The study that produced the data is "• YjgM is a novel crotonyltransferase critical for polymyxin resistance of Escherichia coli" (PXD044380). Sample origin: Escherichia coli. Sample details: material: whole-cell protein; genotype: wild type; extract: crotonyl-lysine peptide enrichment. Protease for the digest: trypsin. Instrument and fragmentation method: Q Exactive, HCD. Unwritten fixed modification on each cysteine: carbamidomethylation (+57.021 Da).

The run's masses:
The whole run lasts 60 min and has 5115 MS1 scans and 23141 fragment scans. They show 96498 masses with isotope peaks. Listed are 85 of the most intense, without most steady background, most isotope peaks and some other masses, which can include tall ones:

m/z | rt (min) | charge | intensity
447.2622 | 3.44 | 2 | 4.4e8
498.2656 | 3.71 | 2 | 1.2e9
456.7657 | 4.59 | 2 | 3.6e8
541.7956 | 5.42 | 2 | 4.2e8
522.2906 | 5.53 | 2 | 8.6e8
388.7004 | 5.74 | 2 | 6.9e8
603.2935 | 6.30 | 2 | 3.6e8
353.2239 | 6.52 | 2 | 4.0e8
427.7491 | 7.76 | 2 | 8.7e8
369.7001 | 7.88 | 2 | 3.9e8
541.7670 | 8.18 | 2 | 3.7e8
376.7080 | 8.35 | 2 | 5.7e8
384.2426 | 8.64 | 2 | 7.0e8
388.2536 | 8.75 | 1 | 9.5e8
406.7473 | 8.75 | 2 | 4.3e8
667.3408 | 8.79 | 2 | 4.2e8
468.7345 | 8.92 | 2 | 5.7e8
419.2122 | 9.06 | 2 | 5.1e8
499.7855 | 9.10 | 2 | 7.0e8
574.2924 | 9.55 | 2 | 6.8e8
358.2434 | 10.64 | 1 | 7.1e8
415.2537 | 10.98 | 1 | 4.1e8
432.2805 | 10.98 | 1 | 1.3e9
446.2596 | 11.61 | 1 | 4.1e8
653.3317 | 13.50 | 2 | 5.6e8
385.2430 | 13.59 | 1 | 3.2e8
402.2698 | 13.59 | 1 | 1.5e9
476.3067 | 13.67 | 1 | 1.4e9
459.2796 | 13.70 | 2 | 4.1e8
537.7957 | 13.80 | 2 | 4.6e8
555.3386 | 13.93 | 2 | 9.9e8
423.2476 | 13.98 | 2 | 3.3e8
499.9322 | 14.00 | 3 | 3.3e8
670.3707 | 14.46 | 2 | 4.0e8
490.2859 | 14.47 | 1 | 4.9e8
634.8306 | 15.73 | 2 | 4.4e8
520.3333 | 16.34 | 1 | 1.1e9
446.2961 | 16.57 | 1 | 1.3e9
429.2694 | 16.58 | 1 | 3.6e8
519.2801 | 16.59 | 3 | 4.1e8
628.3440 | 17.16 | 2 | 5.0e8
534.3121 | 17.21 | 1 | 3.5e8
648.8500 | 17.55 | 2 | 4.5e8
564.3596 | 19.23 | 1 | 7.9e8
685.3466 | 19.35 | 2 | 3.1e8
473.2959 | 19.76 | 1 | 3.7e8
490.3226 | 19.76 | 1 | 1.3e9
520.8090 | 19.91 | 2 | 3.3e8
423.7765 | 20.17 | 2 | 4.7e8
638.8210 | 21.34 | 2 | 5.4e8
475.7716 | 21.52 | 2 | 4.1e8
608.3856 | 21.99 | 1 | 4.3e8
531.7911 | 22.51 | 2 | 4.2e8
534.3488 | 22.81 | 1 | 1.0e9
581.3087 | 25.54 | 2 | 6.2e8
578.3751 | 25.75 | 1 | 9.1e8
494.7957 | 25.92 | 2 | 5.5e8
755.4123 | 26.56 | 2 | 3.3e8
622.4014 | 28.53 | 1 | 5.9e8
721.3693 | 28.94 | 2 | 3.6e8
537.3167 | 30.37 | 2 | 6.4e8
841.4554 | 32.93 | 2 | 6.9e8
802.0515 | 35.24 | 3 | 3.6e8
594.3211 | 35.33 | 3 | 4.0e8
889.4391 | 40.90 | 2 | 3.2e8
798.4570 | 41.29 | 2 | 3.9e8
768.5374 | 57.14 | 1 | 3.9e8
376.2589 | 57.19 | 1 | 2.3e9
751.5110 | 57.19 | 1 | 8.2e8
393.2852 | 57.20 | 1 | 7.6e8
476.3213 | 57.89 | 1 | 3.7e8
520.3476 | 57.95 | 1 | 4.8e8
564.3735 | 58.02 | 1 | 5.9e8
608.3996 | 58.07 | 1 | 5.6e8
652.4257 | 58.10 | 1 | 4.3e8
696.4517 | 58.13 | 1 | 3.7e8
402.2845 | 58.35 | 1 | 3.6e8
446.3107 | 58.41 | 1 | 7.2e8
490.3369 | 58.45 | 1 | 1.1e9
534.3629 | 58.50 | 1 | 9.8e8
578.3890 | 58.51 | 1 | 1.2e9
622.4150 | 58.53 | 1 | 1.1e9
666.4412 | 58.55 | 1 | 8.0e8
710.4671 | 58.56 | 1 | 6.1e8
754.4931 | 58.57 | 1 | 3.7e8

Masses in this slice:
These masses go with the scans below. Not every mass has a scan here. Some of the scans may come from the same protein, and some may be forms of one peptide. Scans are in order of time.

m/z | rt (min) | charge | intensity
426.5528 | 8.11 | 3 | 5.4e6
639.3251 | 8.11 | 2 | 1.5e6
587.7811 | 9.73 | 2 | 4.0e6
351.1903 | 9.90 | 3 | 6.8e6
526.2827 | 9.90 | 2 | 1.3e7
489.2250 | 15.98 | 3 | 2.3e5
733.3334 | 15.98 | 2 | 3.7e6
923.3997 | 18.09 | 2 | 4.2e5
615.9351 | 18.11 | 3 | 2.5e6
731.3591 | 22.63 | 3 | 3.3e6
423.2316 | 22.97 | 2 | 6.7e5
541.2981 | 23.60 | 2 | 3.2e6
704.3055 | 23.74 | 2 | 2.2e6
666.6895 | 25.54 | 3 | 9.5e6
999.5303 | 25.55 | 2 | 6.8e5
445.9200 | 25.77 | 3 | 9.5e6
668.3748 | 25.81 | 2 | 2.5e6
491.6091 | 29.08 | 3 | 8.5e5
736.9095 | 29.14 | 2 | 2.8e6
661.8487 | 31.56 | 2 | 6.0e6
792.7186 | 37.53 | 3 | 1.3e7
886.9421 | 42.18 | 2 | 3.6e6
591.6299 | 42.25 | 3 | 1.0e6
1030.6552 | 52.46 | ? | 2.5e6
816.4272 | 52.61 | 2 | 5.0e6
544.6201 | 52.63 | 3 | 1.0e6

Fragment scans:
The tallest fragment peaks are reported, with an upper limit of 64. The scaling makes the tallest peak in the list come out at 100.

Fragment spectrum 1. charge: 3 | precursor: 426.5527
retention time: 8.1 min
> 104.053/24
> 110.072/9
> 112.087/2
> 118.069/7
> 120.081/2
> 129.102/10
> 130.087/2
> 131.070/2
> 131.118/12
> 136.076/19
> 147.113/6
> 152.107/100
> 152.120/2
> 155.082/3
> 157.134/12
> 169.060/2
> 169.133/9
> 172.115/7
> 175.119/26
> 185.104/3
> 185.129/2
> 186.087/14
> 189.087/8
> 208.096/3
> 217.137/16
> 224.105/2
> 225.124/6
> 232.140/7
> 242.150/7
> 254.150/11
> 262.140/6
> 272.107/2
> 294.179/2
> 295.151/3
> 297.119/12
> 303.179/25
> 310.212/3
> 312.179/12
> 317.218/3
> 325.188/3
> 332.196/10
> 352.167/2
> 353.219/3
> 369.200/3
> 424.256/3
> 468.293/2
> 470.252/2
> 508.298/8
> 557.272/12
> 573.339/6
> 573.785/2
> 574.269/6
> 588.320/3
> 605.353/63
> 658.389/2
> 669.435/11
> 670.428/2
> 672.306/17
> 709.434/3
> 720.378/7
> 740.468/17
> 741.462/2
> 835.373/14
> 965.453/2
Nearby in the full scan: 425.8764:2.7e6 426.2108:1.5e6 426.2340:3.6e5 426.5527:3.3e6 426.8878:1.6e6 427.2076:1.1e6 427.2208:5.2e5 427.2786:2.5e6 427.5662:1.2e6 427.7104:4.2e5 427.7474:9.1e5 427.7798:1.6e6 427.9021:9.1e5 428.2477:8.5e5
Top hit: IQANMDPK[Crotonyl]HR [99%]
Peak annotations:
104.053,immonium M
110.072,immonium H
112.087,immonium R-NH3
175.119,y1
225.124,b2-NH3
242.150,b2
295.151,y2-NH3
303.179,y4++
312.179,y2
508.298,y3
573.785,y9-H2O++
574.269,y9-NH3++
588.320,y4-NH3
605.353,y4
720.378,y5
965.453,y7

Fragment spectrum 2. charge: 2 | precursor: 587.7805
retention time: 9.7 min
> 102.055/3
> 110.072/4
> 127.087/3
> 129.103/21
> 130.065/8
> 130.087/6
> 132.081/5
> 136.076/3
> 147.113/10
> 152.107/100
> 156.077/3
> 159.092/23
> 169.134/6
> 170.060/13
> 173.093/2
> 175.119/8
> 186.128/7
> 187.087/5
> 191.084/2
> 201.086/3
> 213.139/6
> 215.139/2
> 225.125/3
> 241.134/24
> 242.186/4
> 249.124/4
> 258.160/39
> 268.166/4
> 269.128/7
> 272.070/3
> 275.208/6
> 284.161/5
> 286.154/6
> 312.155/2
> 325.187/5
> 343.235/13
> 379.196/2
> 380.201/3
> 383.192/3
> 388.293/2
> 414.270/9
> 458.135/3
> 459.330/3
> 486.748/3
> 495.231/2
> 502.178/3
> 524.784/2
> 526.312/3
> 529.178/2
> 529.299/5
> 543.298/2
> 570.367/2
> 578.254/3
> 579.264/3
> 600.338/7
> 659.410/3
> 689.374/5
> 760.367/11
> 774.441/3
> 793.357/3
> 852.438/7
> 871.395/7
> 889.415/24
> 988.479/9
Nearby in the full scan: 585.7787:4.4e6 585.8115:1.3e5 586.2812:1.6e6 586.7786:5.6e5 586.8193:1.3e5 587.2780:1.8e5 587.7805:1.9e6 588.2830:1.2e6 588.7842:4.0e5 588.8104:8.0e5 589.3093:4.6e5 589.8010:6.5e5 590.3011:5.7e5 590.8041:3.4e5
Top hit: WVECADAK[Crotonyl]K [99%]
Peak annotations:
102.055,immonium E
129.103,y1-H2O
130.087,y1-NH3
147.113,y1
159.092,immonium W
258.160,a2
286.154,b2
343.235,y2
383.192,int DAK[Crotonyl]
414.270,y3
529.299,y4
579.264,parent-NH3++
600.338,y5
760.367,y6
871.395,y7-H2O
889.415,y7
988.479,y8

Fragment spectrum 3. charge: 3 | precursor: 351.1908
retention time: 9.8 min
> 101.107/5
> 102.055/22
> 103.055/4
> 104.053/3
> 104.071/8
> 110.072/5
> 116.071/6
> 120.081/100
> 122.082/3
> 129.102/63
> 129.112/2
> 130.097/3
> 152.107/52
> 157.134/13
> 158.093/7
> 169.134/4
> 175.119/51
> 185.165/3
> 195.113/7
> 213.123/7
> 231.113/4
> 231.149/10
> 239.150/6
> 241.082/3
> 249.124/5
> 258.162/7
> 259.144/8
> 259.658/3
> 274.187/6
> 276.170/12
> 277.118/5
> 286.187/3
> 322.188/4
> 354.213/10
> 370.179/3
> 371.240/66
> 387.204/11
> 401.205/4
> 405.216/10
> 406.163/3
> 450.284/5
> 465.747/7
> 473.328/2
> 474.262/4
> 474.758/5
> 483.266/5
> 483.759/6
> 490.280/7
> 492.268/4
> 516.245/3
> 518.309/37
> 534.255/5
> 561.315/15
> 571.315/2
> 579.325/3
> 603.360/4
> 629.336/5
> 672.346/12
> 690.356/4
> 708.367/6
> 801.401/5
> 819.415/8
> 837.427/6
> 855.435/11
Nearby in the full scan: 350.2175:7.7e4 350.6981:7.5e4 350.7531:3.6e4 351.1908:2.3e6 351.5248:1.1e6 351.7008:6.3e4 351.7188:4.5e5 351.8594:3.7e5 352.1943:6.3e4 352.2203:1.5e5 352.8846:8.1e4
Top hit: KFEEFK[Crotonyl]R [99%]
Peak annotations:
101.107,a1
102.055,immonium E
120.081,immonium F
129.112,immonium R
158.093,y1-NH3
175.119,y1
249.124,int FE-CO
258.162,b2-H2O
259.144,b2-NH3
259.658,y3++
276.170,b2
277.118,int FE
354.213,y2-NH3
371.240,y2
387.204,b3-H2O
405.216,b3
406.163,int FEE
516.245,b4-H2O
518.309,y3
534.255,b4
629.336,y4-H2O

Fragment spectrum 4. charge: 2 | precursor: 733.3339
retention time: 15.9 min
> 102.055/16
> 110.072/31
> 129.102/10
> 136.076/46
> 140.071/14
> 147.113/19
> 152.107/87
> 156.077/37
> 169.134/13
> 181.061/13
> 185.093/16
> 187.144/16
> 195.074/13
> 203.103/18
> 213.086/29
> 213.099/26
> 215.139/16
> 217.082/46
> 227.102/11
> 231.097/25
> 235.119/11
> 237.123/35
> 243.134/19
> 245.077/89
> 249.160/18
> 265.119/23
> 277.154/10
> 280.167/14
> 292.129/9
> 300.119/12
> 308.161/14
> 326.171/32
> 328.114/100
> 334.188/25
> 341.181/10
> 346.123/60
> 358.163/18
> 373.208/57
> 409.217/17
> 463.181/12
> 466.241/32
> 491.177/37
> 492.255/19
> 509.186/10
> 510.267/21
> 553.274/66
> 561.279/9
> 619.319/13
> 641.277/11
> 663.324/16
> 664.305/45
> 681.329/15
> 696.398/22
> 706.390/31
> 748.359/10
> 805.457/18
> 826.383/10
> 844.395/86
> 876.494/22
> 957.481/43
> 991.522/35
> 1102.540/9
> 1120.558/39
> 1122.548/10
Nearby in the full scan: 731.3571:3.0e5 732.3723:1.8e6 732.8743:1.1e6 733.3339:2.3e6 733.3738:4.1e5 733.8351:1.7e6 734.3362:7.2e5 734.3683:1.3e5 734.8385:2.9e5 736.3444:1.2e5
Top hit: DETYLYQSGK[Crotonyl]GH [90%]
Peak annotations:
102.055,immonium E
110.072,immonium H
136.076,immonium Y
156.077,y1
203.103,int ET-CO
213.086,int ET-H2O
213.099,y2
217.082,a2
231.097,int ET
237.123,int TY-CO
245.077,b2
249.160,int YL-CO
265.119,int TY
277.154,int YL
292.129,int YQ
328.114,b3-H2O
341.181,int SGK[Crotonyl]
346.123,b3
409.217,y3
466.241,y4
491.177,b4-H2O
509.186,b4
553.274,y5
663.324,y6-H2O
664.305,y6-NH3
681.329,y6
826.383,y7-H2O
844.395,y7
957.481,y8
1102.540,y9-H2O
1120.558,y9

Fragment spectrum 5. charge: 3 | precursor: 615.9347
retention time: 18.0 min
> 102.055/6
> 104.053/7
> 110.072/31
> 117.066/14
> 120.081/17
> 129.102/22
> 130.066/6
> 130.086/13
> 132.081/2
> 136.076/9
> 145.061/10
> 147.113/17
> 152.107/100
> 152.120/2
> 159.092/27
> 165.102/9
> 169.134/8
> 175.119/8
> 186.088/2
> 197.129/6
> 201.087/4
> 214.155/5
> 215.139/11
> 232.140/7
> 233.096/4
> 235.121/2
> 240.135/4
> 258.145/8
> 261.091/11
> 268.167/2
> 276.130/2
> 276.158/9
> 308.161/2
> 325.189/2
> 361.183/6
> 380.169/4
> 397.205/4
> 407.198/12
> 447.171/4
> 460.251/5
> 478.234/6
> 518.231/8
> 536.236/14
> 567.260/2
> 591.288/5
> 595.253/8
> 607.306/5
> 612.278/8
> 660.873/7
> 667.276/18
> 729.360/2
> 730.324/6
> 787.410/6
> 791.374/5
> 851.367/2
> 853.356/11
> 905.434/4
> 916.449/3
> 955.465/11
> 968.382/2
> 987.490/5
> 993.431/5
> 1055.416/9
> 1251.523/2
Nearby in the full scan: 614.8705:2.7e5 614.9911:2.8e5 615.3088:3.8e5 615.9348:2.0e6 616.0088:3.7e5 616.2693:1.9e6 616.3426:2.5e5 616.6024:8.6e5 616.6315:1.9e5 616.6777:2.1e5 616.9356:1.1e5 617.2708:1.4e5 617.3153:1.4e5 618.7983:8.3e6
Top hit: GSNQHAK[Crotonyl]SDWMEMEK [99%]
Peak annotations:
102.055,immonium E
104.053,immonium M
110.072,immonium H
117.066,a2
129.102,y1-H2O
130.066,y2-NH3++
130.086,y1-NH3
145.061,b2
147.113,y1
159.092,immonium W
233.096,int ME-CO
258.145,y2-H2O
261.091,int ME
268.167,int AK[Crotonyl]
276.158,y2
380.169,int NQH
407.198,y3
447.171,int WME
518.231,y4-H2O
536.236,y4
567.260,a6
595.253,b6
667.276,y5
730.324,y11++
791.374,b7
851.367,y13++
853.356,y6
968.382,y7
993.431,b9
1055.416,y8
1251.523,y9

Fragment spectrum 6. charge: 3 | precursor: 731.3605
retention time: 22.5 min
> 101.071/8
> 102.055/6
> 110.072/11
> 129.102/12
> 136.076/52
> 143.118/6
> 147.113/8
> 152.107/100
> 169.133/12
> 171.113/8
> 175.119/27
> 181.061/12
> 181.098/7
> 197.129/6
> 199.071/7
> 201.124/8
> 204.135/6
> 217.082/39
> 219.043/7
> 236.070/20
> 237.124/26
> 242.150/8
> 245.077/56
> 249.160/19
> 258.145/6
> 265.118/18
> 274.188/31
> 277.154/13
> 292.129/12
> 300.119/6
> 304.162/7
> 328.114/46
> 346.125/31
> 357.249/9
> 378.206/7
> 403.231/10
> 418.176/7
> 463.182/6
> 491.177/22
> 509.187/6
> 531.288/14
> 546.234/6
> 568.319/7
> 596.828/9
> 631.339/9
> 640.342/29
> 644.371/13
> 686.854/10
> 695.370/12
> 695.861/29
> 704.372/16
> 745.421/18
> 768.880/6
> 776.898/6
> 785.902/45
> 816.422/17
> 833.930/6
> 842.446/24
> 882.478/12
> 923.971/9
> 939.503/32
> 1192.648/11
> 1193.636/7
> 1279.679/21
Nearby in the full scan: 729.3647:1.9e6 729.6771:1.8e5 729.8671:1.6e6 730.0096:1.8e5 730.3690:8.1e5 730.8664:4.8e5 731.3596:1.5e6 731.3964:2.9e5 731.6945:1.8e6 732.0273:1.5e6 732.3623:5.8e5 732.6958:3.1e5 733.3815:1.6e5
Against scan 4, the neutral mass is about 726.41 Da heavier. The peaks in common include scan 4's b2, b3 and b4. Shifted by that mass: that scan's y1 to 882.478 (y7 here), y2 to 939.503 (y8 here), y4 to 1192.648 (y10 here), y5 to 1279.679 (y11 here).
Top hit: DETYLYQSGK[Crotonyl]GHTIQEVR [99%]
Peak annotations:
101.071,immonium Q
102.055,immonium E
110.072,immonium H
136.076,immonium Y
175.119,y1
217.082,a2
237.124,int TY-CO
242.150,int IQ
245.077,b2
249.160,int YL-CO
265.118,int TY
274.188,y2
277.154,int YL
292.129,int YQ
328.114,b3-H2O
346.125,b3
378.206,int TYL
403.231,y3
491.177,b4-H2O
509.187,b4
531.288,y4
568.319,y9++
596.828,y10++
631.339,y11-H2O++
640.342,y11++
644.371,y5
695.370,y12-H2O++
695.861,y12-NH3++
704.372,y12++
745.421,y6
776.898,y13-H2O++
785.902,y13++
833.930,y14-NH3++
842.446,y14++
882.478,y7
923.971,y15++
939.503,y8
1192.648,y10
1279.679,y11

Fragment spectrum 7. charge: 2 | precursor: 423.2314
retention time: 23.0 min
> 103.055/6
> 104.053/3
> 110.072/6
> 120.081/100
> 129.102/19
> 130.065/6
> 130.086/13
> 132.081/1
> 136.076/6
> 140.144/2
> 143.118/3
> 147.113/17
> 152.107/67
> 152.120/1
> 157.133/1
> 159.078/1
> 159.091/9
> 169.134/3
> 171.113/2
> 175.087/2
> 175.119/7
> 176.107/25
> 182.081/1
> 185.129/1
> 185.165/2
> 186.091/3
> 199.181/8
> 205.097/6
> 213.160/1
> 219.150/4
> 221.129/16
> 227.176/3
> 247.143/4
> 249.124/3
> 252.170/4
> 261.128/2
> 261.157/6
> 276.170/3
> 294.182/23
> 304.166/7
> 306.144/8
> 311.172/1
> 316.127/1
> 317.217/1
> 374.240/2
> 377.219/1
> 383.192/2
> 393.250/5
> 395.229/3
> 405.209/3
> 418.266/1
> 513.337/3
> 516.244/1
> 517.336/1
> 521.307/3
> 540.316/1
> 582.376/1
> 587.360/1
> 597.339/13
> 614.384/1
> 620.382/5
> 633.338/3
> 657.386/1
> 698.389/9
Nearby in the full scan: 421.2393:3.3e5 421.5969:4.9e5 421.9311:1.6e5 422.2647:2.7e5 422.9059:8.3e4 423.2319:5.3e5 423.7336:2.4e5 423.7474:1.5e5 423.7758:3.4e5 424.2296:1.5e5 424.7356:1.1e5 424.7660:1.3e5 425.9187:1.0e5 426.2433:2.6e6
Top hit: FTGFVFK [99%]
Peak annotations:
120.081,immonium F
129.102,y1-H2O
130.086,y1-NH3
147.113,y1
159.078,int TG
205.097,int GF
219.150,int FV-CO
221.129,a2
247.143,int FV
249.124,b2
276.170,y2-H2O
294.182,y2
304.166,int GFV
306.144,b3
393.250,y3
540.316,y4
597.339,y5
698.389,y6

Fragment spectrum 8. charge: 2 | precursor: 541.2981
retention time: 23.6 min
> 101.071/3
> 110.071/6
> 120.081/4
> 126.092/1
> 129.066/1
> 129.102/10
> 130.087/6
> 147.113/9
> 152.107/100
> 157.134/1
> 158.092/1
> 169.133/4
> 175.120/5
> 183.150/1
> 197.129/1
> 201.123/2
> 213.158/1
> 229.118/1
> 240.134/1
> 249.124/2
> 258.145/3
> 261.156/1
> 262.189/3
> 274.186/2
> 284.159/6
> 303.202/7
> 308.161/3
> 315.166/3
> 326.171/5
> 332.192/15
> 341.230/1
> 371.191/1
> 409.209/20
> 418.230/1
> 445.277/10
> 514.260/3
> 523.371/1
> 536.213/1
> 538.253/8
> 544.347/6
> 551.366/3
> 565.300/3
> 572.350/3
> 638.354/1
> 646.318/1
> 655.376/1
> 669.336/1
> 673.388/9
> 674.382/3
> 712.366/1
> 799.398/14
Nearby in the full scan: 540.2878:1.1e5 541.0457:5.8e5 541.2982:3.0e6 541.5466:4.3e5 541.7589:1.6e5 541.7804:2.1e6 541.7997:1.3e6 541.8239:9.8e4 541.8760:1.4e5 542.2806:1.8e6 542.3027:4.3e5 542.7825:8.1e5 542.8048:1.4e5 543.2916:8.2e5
Top hit: unknown

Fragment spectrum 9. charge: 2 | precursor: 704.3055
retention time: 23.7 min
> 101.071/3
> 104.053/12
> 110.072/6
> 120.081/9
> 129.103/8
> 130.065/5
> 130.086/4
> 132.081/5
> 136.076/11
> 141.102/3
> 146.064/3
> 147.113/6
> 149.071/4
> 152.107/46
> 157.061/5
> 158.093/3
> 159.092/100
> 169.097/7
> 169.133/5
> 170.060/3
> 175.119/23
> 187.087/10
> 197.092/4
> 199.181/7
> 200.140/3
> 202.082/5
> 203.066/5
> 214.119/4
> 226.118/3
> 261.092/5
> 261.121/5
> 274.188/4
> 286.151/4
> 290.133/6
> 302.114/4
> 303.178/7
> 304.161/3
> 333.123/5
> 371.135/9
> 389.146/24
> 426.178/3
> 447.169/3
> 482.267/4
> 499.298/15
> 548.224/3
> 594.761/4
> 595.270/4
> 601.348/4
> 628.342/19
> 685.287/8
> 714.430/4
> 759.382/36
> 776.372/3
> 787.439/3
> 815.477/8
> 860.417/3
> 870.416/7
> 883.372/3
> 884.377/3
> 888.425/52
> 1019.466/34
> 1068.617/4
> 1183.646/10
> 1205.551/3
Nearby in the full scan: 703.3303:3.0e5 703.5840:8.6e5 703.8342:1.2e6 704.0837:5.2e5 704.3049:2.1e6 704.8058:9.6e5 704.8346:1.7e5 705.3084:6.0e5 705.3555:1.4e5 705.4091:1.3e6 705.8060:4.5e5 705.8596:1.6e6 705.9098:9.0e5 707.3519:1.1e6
Top hit: SDWMEMEK[Crotonyl]QR [99%]
Peak annotations:
101.071,immonium Q
104.053,immonium M
158.093,y1-NH3
159.092,immonium W
175.119,y1
203.066,b2
261.092,int ME
286.151,y2-NH3
302.114,int DW
303.178,y2
371.135,b3-H2O
389.146,b3
447.169,int WME
499.298,y3
594.761,y8-NH3++
628.342,y4
759.382,y5
870.416,y6-H2O
888.425,y6
1019.466,y7
1205.551,y8

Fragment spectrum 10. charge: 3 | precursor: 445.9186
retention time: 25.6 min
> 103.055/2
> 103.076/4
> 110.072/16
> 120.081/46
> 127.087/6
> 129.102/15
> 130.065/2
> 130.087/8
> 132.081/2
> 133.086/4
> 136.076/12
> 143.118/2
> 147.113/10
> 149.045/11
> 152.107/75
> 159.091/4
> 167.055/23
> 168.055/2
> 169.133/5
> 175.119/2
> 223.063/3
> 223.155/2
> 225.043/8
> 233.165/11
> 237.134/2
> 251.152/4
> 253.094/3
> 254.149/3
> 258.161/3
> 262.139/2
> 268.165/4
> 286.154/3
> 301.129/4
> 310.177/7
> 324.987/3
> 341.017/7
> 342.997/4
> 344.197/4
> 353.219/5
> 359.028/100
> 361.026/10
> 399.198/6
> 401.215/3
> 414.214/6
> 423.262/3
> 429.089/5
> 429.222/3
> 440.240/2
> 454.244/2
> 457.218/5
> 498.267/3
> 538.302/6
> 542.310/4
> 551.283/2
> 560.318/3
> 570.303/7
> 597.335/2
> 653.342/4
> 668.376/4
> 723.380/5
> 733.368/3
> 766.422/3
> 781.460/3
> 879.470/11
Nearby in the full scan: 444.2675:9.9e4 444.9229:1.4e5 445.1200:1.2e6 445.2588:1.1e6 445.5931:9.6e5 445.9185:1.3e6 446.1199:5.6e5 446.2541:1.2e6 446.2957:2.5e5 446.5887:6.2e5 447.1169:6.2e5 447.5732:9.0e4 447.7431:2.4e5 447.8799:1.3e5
Top hit: LFK[Crotonyl]GVYHLYK [99%]
Peak annotations:
110.072,immonium H
120.081,immonium F
129.102,y1-H2O
130.087,y1-NH3
136.076,immonium Y
147.113,y1
233.165,a2
310.177,y2
353.219,int K[Crotonyl]GV
401.215,int FK[Crotonyl]G
414.214,int YHL
423.262,y3
440.240,y7++
457.218,int GVYH
538.302,y8++
542.310,y4-H2O
560.318,y4
668.376,parent++
723.380,y5
879.470,y7

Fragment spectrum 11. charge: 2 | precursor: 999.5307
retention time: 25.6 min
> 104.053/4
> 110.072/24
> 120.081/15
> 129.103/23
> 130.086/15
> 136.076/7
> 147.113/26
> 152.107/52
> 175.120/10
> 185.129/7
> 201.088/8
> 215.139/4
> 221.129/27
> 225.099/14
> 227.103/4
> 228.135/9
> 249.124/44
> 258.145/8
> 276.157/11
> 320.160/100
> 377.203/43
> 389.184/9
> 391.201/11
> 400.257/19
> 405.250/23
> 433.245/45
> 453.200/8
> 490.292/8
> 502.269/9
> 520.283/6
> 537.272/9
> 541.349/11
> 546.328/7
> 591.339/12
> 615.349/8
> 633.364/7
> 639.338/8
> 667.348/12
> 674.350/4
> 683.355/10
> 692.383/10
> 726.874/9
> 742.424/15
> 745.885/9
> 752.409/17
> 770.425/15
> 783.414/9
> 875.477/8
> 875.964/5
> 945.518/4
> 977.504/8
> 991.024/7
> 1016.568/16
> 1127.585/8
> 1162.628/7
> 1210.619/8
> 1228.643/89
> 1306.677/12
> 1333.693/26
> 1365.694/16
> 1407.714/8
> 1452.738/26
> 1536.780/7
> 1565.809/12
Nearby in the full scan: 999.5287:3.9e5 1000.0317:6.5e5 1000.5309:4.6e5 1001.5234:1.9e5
Top hit: TFAIISHPDAGK[Crotonyl]TTITEK [99%]
Peak annotations:
110.072,immonium H
120.081,immonium F
129.103,y1-H2O
130.086,y1-NH3
147.113,y1
185.129,int AI
215.139,int TI
221.129,a2
225.099,int SH
249.124,b2
258.145,y2-H2O
276.157,y2
320.160,b3
377.203,y3
405.250,a4
433.245,b4
490.292,y4
546.328,b5
591.339,y5
615.349,b6-H2O
633.364,b6
674.350,y12-H2O++
683.355,y12++
692.383,y6
726.874,y13++
742.424,a7
745.885,b14-H2O++
752.409,b7-H2O
770.425,b7
783.414,y14++
875.477,y16++
945.518,y8
991.024,parent-NH3++
1016.568,y9
1210.619,y11-H2O
1228.643,y11
1306.677,b12
1365.694,y12
1407.714,b13
1452.738,y13
1565.809,y14

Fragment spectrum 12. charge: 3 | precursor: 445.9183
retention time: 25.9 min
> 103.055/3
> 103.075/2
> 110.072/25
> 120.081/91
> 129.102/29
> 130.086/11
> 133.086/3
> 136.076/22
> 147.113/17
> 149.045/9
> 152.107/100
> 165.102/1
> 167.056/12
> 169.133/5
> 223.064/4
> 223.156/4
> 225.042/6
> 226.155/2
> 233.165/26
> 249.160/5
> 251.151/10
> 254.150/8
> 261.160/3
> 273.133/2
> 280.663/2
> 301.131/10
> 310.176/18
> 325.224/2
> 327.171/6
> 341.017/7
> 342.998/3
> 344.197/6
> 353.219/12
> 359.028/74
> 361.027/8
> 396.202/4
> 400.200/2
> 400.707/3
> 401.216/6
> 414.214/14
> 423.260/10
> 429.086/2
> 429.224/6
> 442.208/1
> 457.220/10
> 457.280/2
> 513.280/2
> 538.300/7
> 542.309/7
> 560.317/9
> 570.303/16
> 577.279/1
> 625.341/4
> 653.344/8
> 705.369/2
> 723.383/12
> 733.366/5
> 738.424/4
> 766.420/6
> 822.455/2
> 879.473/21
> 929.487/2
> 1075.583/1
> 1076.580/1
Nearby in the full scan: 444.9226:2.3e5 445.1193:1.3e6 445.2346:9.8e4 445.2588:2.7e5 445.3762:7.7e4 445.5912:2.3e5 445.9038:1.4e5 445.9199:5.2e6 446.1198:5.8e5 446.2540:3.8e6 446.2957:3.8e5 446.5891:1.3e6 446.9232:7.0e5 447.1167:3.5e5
Same precursor as scan 10 and at about the same time. Shared peaks include that scan's y1, y2, y3, y4, y5, y7 and y8++.
Top hit: LFK[Crotonyl]GVYHLYK [99%]
Peak annotations:
110.072,immonium H
120.081,immonium F
129.102,y1-H2O
130.086,y1-NH3
136.076,immonium Y
147.113,y1
233.165,a2
261.160,b2
280.663,y4++
310.176,y2
353.219,int K[Crotonyl]GV
400.200,int VYH
401.216,int FK[Crotonyl]G
414.214,int YHL
423.260,y3
457.220,int GVYH
457.280,b3
513.280,int VYHL
538.300,y8++
542.309,y4-H2O
560.317,y4
577.279,int YHLY
723.383,y5
822.455,y6
879.473,y7

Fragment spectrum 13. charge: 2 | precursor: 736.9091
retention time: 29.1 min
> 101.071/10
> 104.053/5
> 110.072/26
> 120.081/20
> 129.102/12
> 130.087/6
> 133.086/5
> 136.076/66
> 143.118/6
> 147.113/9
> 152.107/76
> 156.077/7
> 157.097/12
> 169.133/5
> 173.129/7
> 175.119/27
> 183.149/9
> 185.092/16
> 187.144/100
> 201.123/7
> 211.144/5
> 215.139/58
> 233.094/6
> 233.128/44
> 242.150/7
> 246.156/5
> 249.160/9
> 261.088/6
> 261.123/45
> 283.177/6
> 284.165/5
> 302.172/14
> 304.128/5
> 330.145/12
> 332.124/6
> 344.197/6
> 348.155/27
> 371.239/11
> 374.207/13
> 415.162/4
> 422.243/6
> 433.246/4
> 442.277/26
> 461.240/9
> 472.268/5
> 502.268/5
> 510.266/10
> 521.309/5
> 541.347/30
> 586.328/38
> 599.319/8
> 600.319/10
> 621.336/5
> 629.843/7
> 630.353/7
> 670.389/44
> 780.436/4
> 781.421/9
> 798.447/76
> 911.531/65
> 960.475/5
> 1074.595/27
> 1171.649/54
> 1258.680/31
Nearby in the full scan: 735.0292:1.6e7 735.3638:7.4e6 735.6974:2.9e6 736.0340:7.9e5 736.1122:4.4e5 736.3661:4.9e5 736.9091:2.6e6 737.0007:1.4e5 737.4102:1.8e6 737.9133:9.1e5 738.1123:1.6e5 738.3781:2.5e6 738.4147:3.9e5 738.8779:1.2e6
Top hit: TLSPYLQEVAK[Crotonyl]R [99%]
Peak annotations:
101.071,immonium Q
136.076,immonium Y
157.097,int SP-CO
173.129,int LS-CO
175.119,y1
185.092,int SP
187.144,a2
201.123,int LS
215.139,b2
233.128,int PY-CO
242.150,int LQ
261.123,int PY
302.172,b3
330.145,int SPY-H2O
348.155,int SPY
371.239,y2
374.207,int PYL
442.277,y3
461.240,int LSPY
502.268,int PYLQ
541.347,y4
586.328,y9++
621.336,y10-NH3++
629.843,y10++
670.389,y5
780.436,y6-H2O
781.421,y6-NH3
798.447,y6
911.531,y7
1074.595,y8
1171.649,y9
1258.680,y10

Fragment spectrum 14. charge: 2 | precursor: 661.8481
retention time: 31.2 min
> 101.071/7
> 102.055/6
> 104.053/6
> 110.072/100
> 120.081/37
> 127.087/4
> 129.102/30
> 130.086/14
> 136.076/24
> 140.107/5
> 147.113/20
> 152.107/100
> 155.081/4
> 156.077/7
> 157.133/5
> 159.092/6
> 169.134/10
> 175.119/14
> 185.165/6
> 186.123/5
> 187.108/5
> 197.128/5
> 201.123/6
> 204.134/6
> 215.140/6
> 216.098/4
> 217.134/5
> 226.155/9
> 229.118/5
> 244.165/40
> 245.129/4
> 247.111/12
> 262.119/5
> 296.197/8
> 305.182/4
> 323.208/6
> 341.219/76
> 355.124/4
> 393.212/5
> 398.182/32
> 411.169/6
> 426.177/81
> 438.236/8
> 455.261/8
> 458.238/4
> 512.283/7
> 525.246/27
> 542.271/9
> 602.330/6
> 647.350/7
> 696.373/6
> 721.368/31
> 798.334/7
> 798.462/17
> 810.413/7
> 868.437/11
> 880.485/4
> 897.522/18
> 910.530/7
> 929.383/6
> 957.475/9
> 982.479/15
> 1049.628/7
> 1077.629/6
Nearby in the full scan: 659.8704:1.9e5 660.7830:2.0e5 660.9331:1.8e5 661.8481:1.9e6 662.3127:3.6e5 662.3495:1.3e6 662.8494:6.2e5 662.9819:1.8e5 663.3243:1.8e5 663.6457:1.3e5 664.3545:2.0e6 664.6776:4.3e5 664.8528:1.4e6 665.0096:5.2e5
Top hit: no peptide assigned

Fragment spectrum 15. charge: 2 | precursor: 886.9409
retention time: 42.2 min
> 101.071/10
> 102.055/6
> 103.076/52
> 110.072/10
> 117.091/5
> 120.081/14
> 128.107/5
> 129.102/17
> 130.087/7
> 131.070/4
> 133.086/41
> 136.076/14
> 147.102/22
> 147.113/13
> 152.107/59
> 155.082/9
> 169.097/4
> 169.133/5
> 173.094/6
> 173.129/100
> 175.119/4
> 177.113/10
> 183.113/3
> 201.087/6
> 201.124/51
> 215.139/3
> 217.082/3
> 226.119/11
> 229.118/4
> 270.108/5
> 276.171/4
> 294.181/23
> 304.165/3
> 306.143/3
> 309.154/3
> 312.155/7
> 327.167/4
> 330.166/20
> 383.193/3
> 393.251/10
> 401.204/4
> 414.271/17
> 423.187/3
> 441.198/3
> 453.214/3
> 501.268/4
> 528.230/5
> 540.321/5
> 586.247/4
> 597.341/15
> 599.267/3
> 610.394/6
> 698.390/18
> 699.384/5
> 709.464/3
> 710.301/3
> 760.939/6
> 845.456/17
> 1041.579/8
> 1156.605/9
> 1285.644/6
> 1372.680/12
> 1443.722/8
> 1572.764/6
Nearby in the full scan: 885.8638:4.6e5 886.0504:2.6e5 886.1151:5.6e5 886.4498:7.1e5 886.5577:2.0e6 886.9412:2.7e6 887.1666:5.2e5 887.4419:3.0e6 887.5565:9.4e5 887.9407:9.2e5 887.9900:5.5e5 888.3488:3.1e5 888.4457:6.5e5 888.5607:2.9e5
Compared with scan 7, the neutral mass is about 927.42 Da heavier. The peaks in common include scan 7's y1, y2, y3, y4, y5 and y6.
Top hit: TVEASEDK[Crotonyl]FTGFVFK [99%]
Peak annotations:
102.055,immonium E
120.081,immonium F
129.102,y1-H2O
130.087,y1-NH3
147.113,y1
173.094,int EA-CO
173.129,a2
183.113,b2-H2O
201.087,int EA
201.124,b2
217.082,int SE
229.118,int VE
276.171,y2-H2O
294.181,y2
304.165,int GFV
306.143,int FTG
312.155,b3-H2O
330.166,b3
383.193,b4-H2O
393.251,y3
401.204,b4
423.187,int EDK[Crotonyl]-H2O
441.198,int EDK[Crotonyl]
453.214,int FTGF
528.230,int SEDK[Crotonyl]
540.321,y4
597.341,y5
599.267,b6-H2O
698.390,y6
845.456,y7
1041.579,y8
1156.605,y9
1285.644,y10
1372.680,y11
1443.722,y12
1572.764,y13

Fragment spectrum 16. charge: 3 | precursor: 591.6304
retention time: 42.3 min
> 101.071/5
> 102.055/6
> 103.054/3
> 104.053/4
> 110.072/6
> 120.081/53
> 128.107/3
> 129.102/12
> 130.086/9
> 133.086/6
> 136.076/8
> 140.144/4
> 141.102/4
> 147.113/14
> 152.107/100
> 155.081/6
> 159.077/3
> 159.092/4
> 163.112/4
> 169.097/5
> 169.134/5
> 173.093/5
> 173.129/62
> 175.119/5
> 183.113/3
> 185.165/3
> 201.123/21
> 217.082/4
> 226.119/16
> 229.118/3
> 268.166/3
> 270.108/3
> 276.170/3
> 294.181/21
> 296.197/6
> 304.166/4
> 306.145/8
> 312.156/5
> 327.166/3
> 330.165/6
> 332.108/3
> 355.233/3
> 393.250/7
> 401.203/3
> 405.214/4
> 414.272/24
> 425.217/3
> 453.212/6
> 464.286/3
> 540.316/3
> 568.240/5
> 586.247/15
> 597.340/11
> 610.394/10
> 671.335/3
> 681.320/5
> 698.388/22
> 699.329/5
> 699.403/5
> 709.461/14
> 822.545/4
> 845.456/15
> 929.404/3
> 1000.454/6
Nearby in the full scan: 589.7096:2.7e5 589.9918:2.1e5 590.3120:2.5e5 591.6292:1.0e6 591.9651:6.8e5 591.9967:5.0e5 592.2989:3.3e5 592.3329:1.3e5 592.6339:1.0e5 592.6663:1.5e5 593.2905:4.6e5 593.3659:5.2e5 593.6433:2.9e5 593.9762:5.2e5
Same neutral mass as scan 15, at another charge and at about the same time. Shared peaks include that scan's b4, y1, y2, y3, y4, y5, y6 and y7.
Top hit: TVEASEDK[Crotonyl]FTGFVFK [99%]
Peak annotations:
102.055,immonium E
120.081,immonium F
129.102,y1-H2O
130.086,y1-NH3
147.113,y1
159.077,int AS
173.129,a2
183.113,b2-H2O
201.123,b2
217.082,int SE
229.118,int VE
276.170,y2-H2O
294.181,y2
304.166,int GFV
306.145,int FTG
312.156,b3-H2O
330.165,b3
332.108,int SED
393.250,y3
401.203,b4
405.214,int TGFV
453.212,int FTGF
540.316,y4
597.340,y5
698.388,y6
845.456,y7

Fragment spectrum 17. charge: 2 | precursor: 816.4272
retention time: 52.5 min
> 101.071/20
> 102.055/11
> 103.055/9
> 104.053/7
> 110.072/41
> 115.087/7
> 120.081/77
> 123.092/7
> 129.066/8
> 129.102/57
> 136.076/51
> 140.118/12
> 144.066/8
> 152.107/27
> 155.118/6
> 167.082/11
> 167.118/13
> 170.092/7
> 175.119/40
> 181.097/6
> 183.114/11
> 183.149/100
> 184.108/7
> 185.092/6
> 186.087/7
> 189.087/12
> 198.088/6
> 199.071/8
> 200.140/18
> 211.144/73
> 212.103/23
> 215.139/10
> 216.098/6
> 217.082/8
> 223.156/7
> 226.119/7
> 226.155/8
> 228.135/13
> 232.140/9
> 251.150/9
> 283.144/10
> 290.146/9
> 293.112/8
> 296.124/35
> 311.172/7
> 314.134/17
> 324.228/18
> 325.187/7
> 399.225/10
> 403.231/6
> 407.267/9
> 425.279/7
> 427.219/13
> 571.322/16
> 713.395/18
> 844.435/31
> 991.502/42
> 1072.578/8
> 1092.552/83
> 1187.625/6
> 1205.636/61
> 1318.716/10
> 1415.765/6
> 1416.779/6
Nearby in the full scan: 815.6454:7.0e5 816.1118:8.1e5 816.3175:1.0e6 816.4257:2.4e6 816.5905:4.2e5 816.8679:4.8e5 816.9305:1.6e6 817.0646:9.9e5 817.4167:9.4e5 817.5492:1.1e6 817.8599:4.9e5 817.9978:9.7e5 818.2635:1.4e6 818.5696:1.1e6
Top hit: DTPILTFMNK[Crotonyl]LDR [99%]
Peak annotations:
104.053,immonium M
120.081,immonium F
175.119,y1
183.149,int PI-CO
189.087,a2
199.071,b2-H2O
211.144,int PI
215.139,int LT
217.082,b2
290.146,y2
296.124,b3-H2O
311.172,int NK[Crotonyl]
314.134,b3
324.228,int PIL
399.225,a4
403.231,y3
425.279,int TPIL
427.219,b4
713.395,y5
844.435,y6
991.502,y7
1092.552,y8
1187.625,y9-H2O
1205.636,y9
1318.716,y10
1415.765,y11
1416.779,y11 M+1

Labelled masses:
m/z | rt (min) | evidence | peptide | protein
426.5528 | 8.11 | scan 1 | IQANMDPK[Crotonyl]HR | prfC
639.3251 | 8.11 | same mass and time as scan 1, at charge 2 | IQANMDPK[Crotonyl]HR | prfC
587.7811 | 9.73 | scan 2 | WVECADAK[Crotonyl]K | prfC
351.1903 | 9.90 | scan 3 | KFEEFK[Crotonyl]R | prfC
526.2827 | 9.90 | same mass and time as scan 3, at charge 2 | KFEEFK[Crotonyl]R | prfC
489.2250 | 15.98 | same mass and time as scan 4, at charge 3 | DETYLYQSGK[Crotonyl]GH | prfC
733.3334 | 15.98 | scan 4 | DETYLYQSGK[Crotonyl]GH | prfC
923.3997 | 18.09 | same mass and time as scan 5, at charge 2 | GSNQHAK[Crotonyl]SDWMEMEK | prfC
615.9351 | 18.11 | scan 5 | GSNQHAK[Crotonyl]SDWMEMEK | prfC
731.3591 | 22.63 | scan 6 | DETYLYQSGK[Crotonyl]GHTIQEVR | prfC
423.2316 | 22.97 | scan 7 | FTGFVFK | prfC
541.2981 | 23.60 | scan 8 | unassigned | -
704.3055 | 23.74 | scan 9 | SDWMEMEK[Crotonyl]QR | prfC
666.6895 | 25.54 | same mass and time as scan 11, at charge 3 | TFAIISHPDAGK[Crotonyl]TTITEK | prfC
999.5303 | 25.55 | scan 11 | TFAIISHPDAGK[Crotonyl]TTITEK | prfC
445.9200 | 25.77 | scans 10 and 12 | LFK[Crotonyl]GVYHLYK | prfC
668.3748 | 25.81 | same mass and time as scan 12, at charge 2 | LFK[Crotonyl]GVYHLYK | prfC
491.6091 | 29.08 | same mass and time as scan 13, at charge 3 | TLSPYLQEVAK[Crotonyl]R | prfC
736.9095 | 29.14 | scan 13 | TLSPYLQEVAK[Crotonyl]R | prfC
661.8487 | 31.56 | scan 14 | unassigned | -
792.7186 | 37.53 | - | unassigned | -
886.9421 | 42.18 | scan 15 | TVEASEDK[Crotonyl]FTGFVFK | prfC
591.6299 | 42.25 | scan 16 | TVEASEDK[Crotonyl]FTGFVFK | prfC
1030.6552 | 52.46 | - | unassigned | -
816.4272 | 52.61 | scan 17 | DTPILTFMNK[Crotonyl]LDR | prfC
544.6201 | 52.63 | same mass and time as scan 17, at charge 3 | DTPILTFMNK[Crotonyl]LDR | prfC

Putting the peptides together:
- Scans 1, 2, 3, 4, 5, 6, 7, 9, 10, 11, 12, 13, 15, 16 and 17: 13 peptides of Peptide chain release factor 3 (prfC, P0A7I6). These scans cover residues 2-13, 15-32, 50-66, 134-146, 178-205, 288-312 and 473-487 of its 529 residues.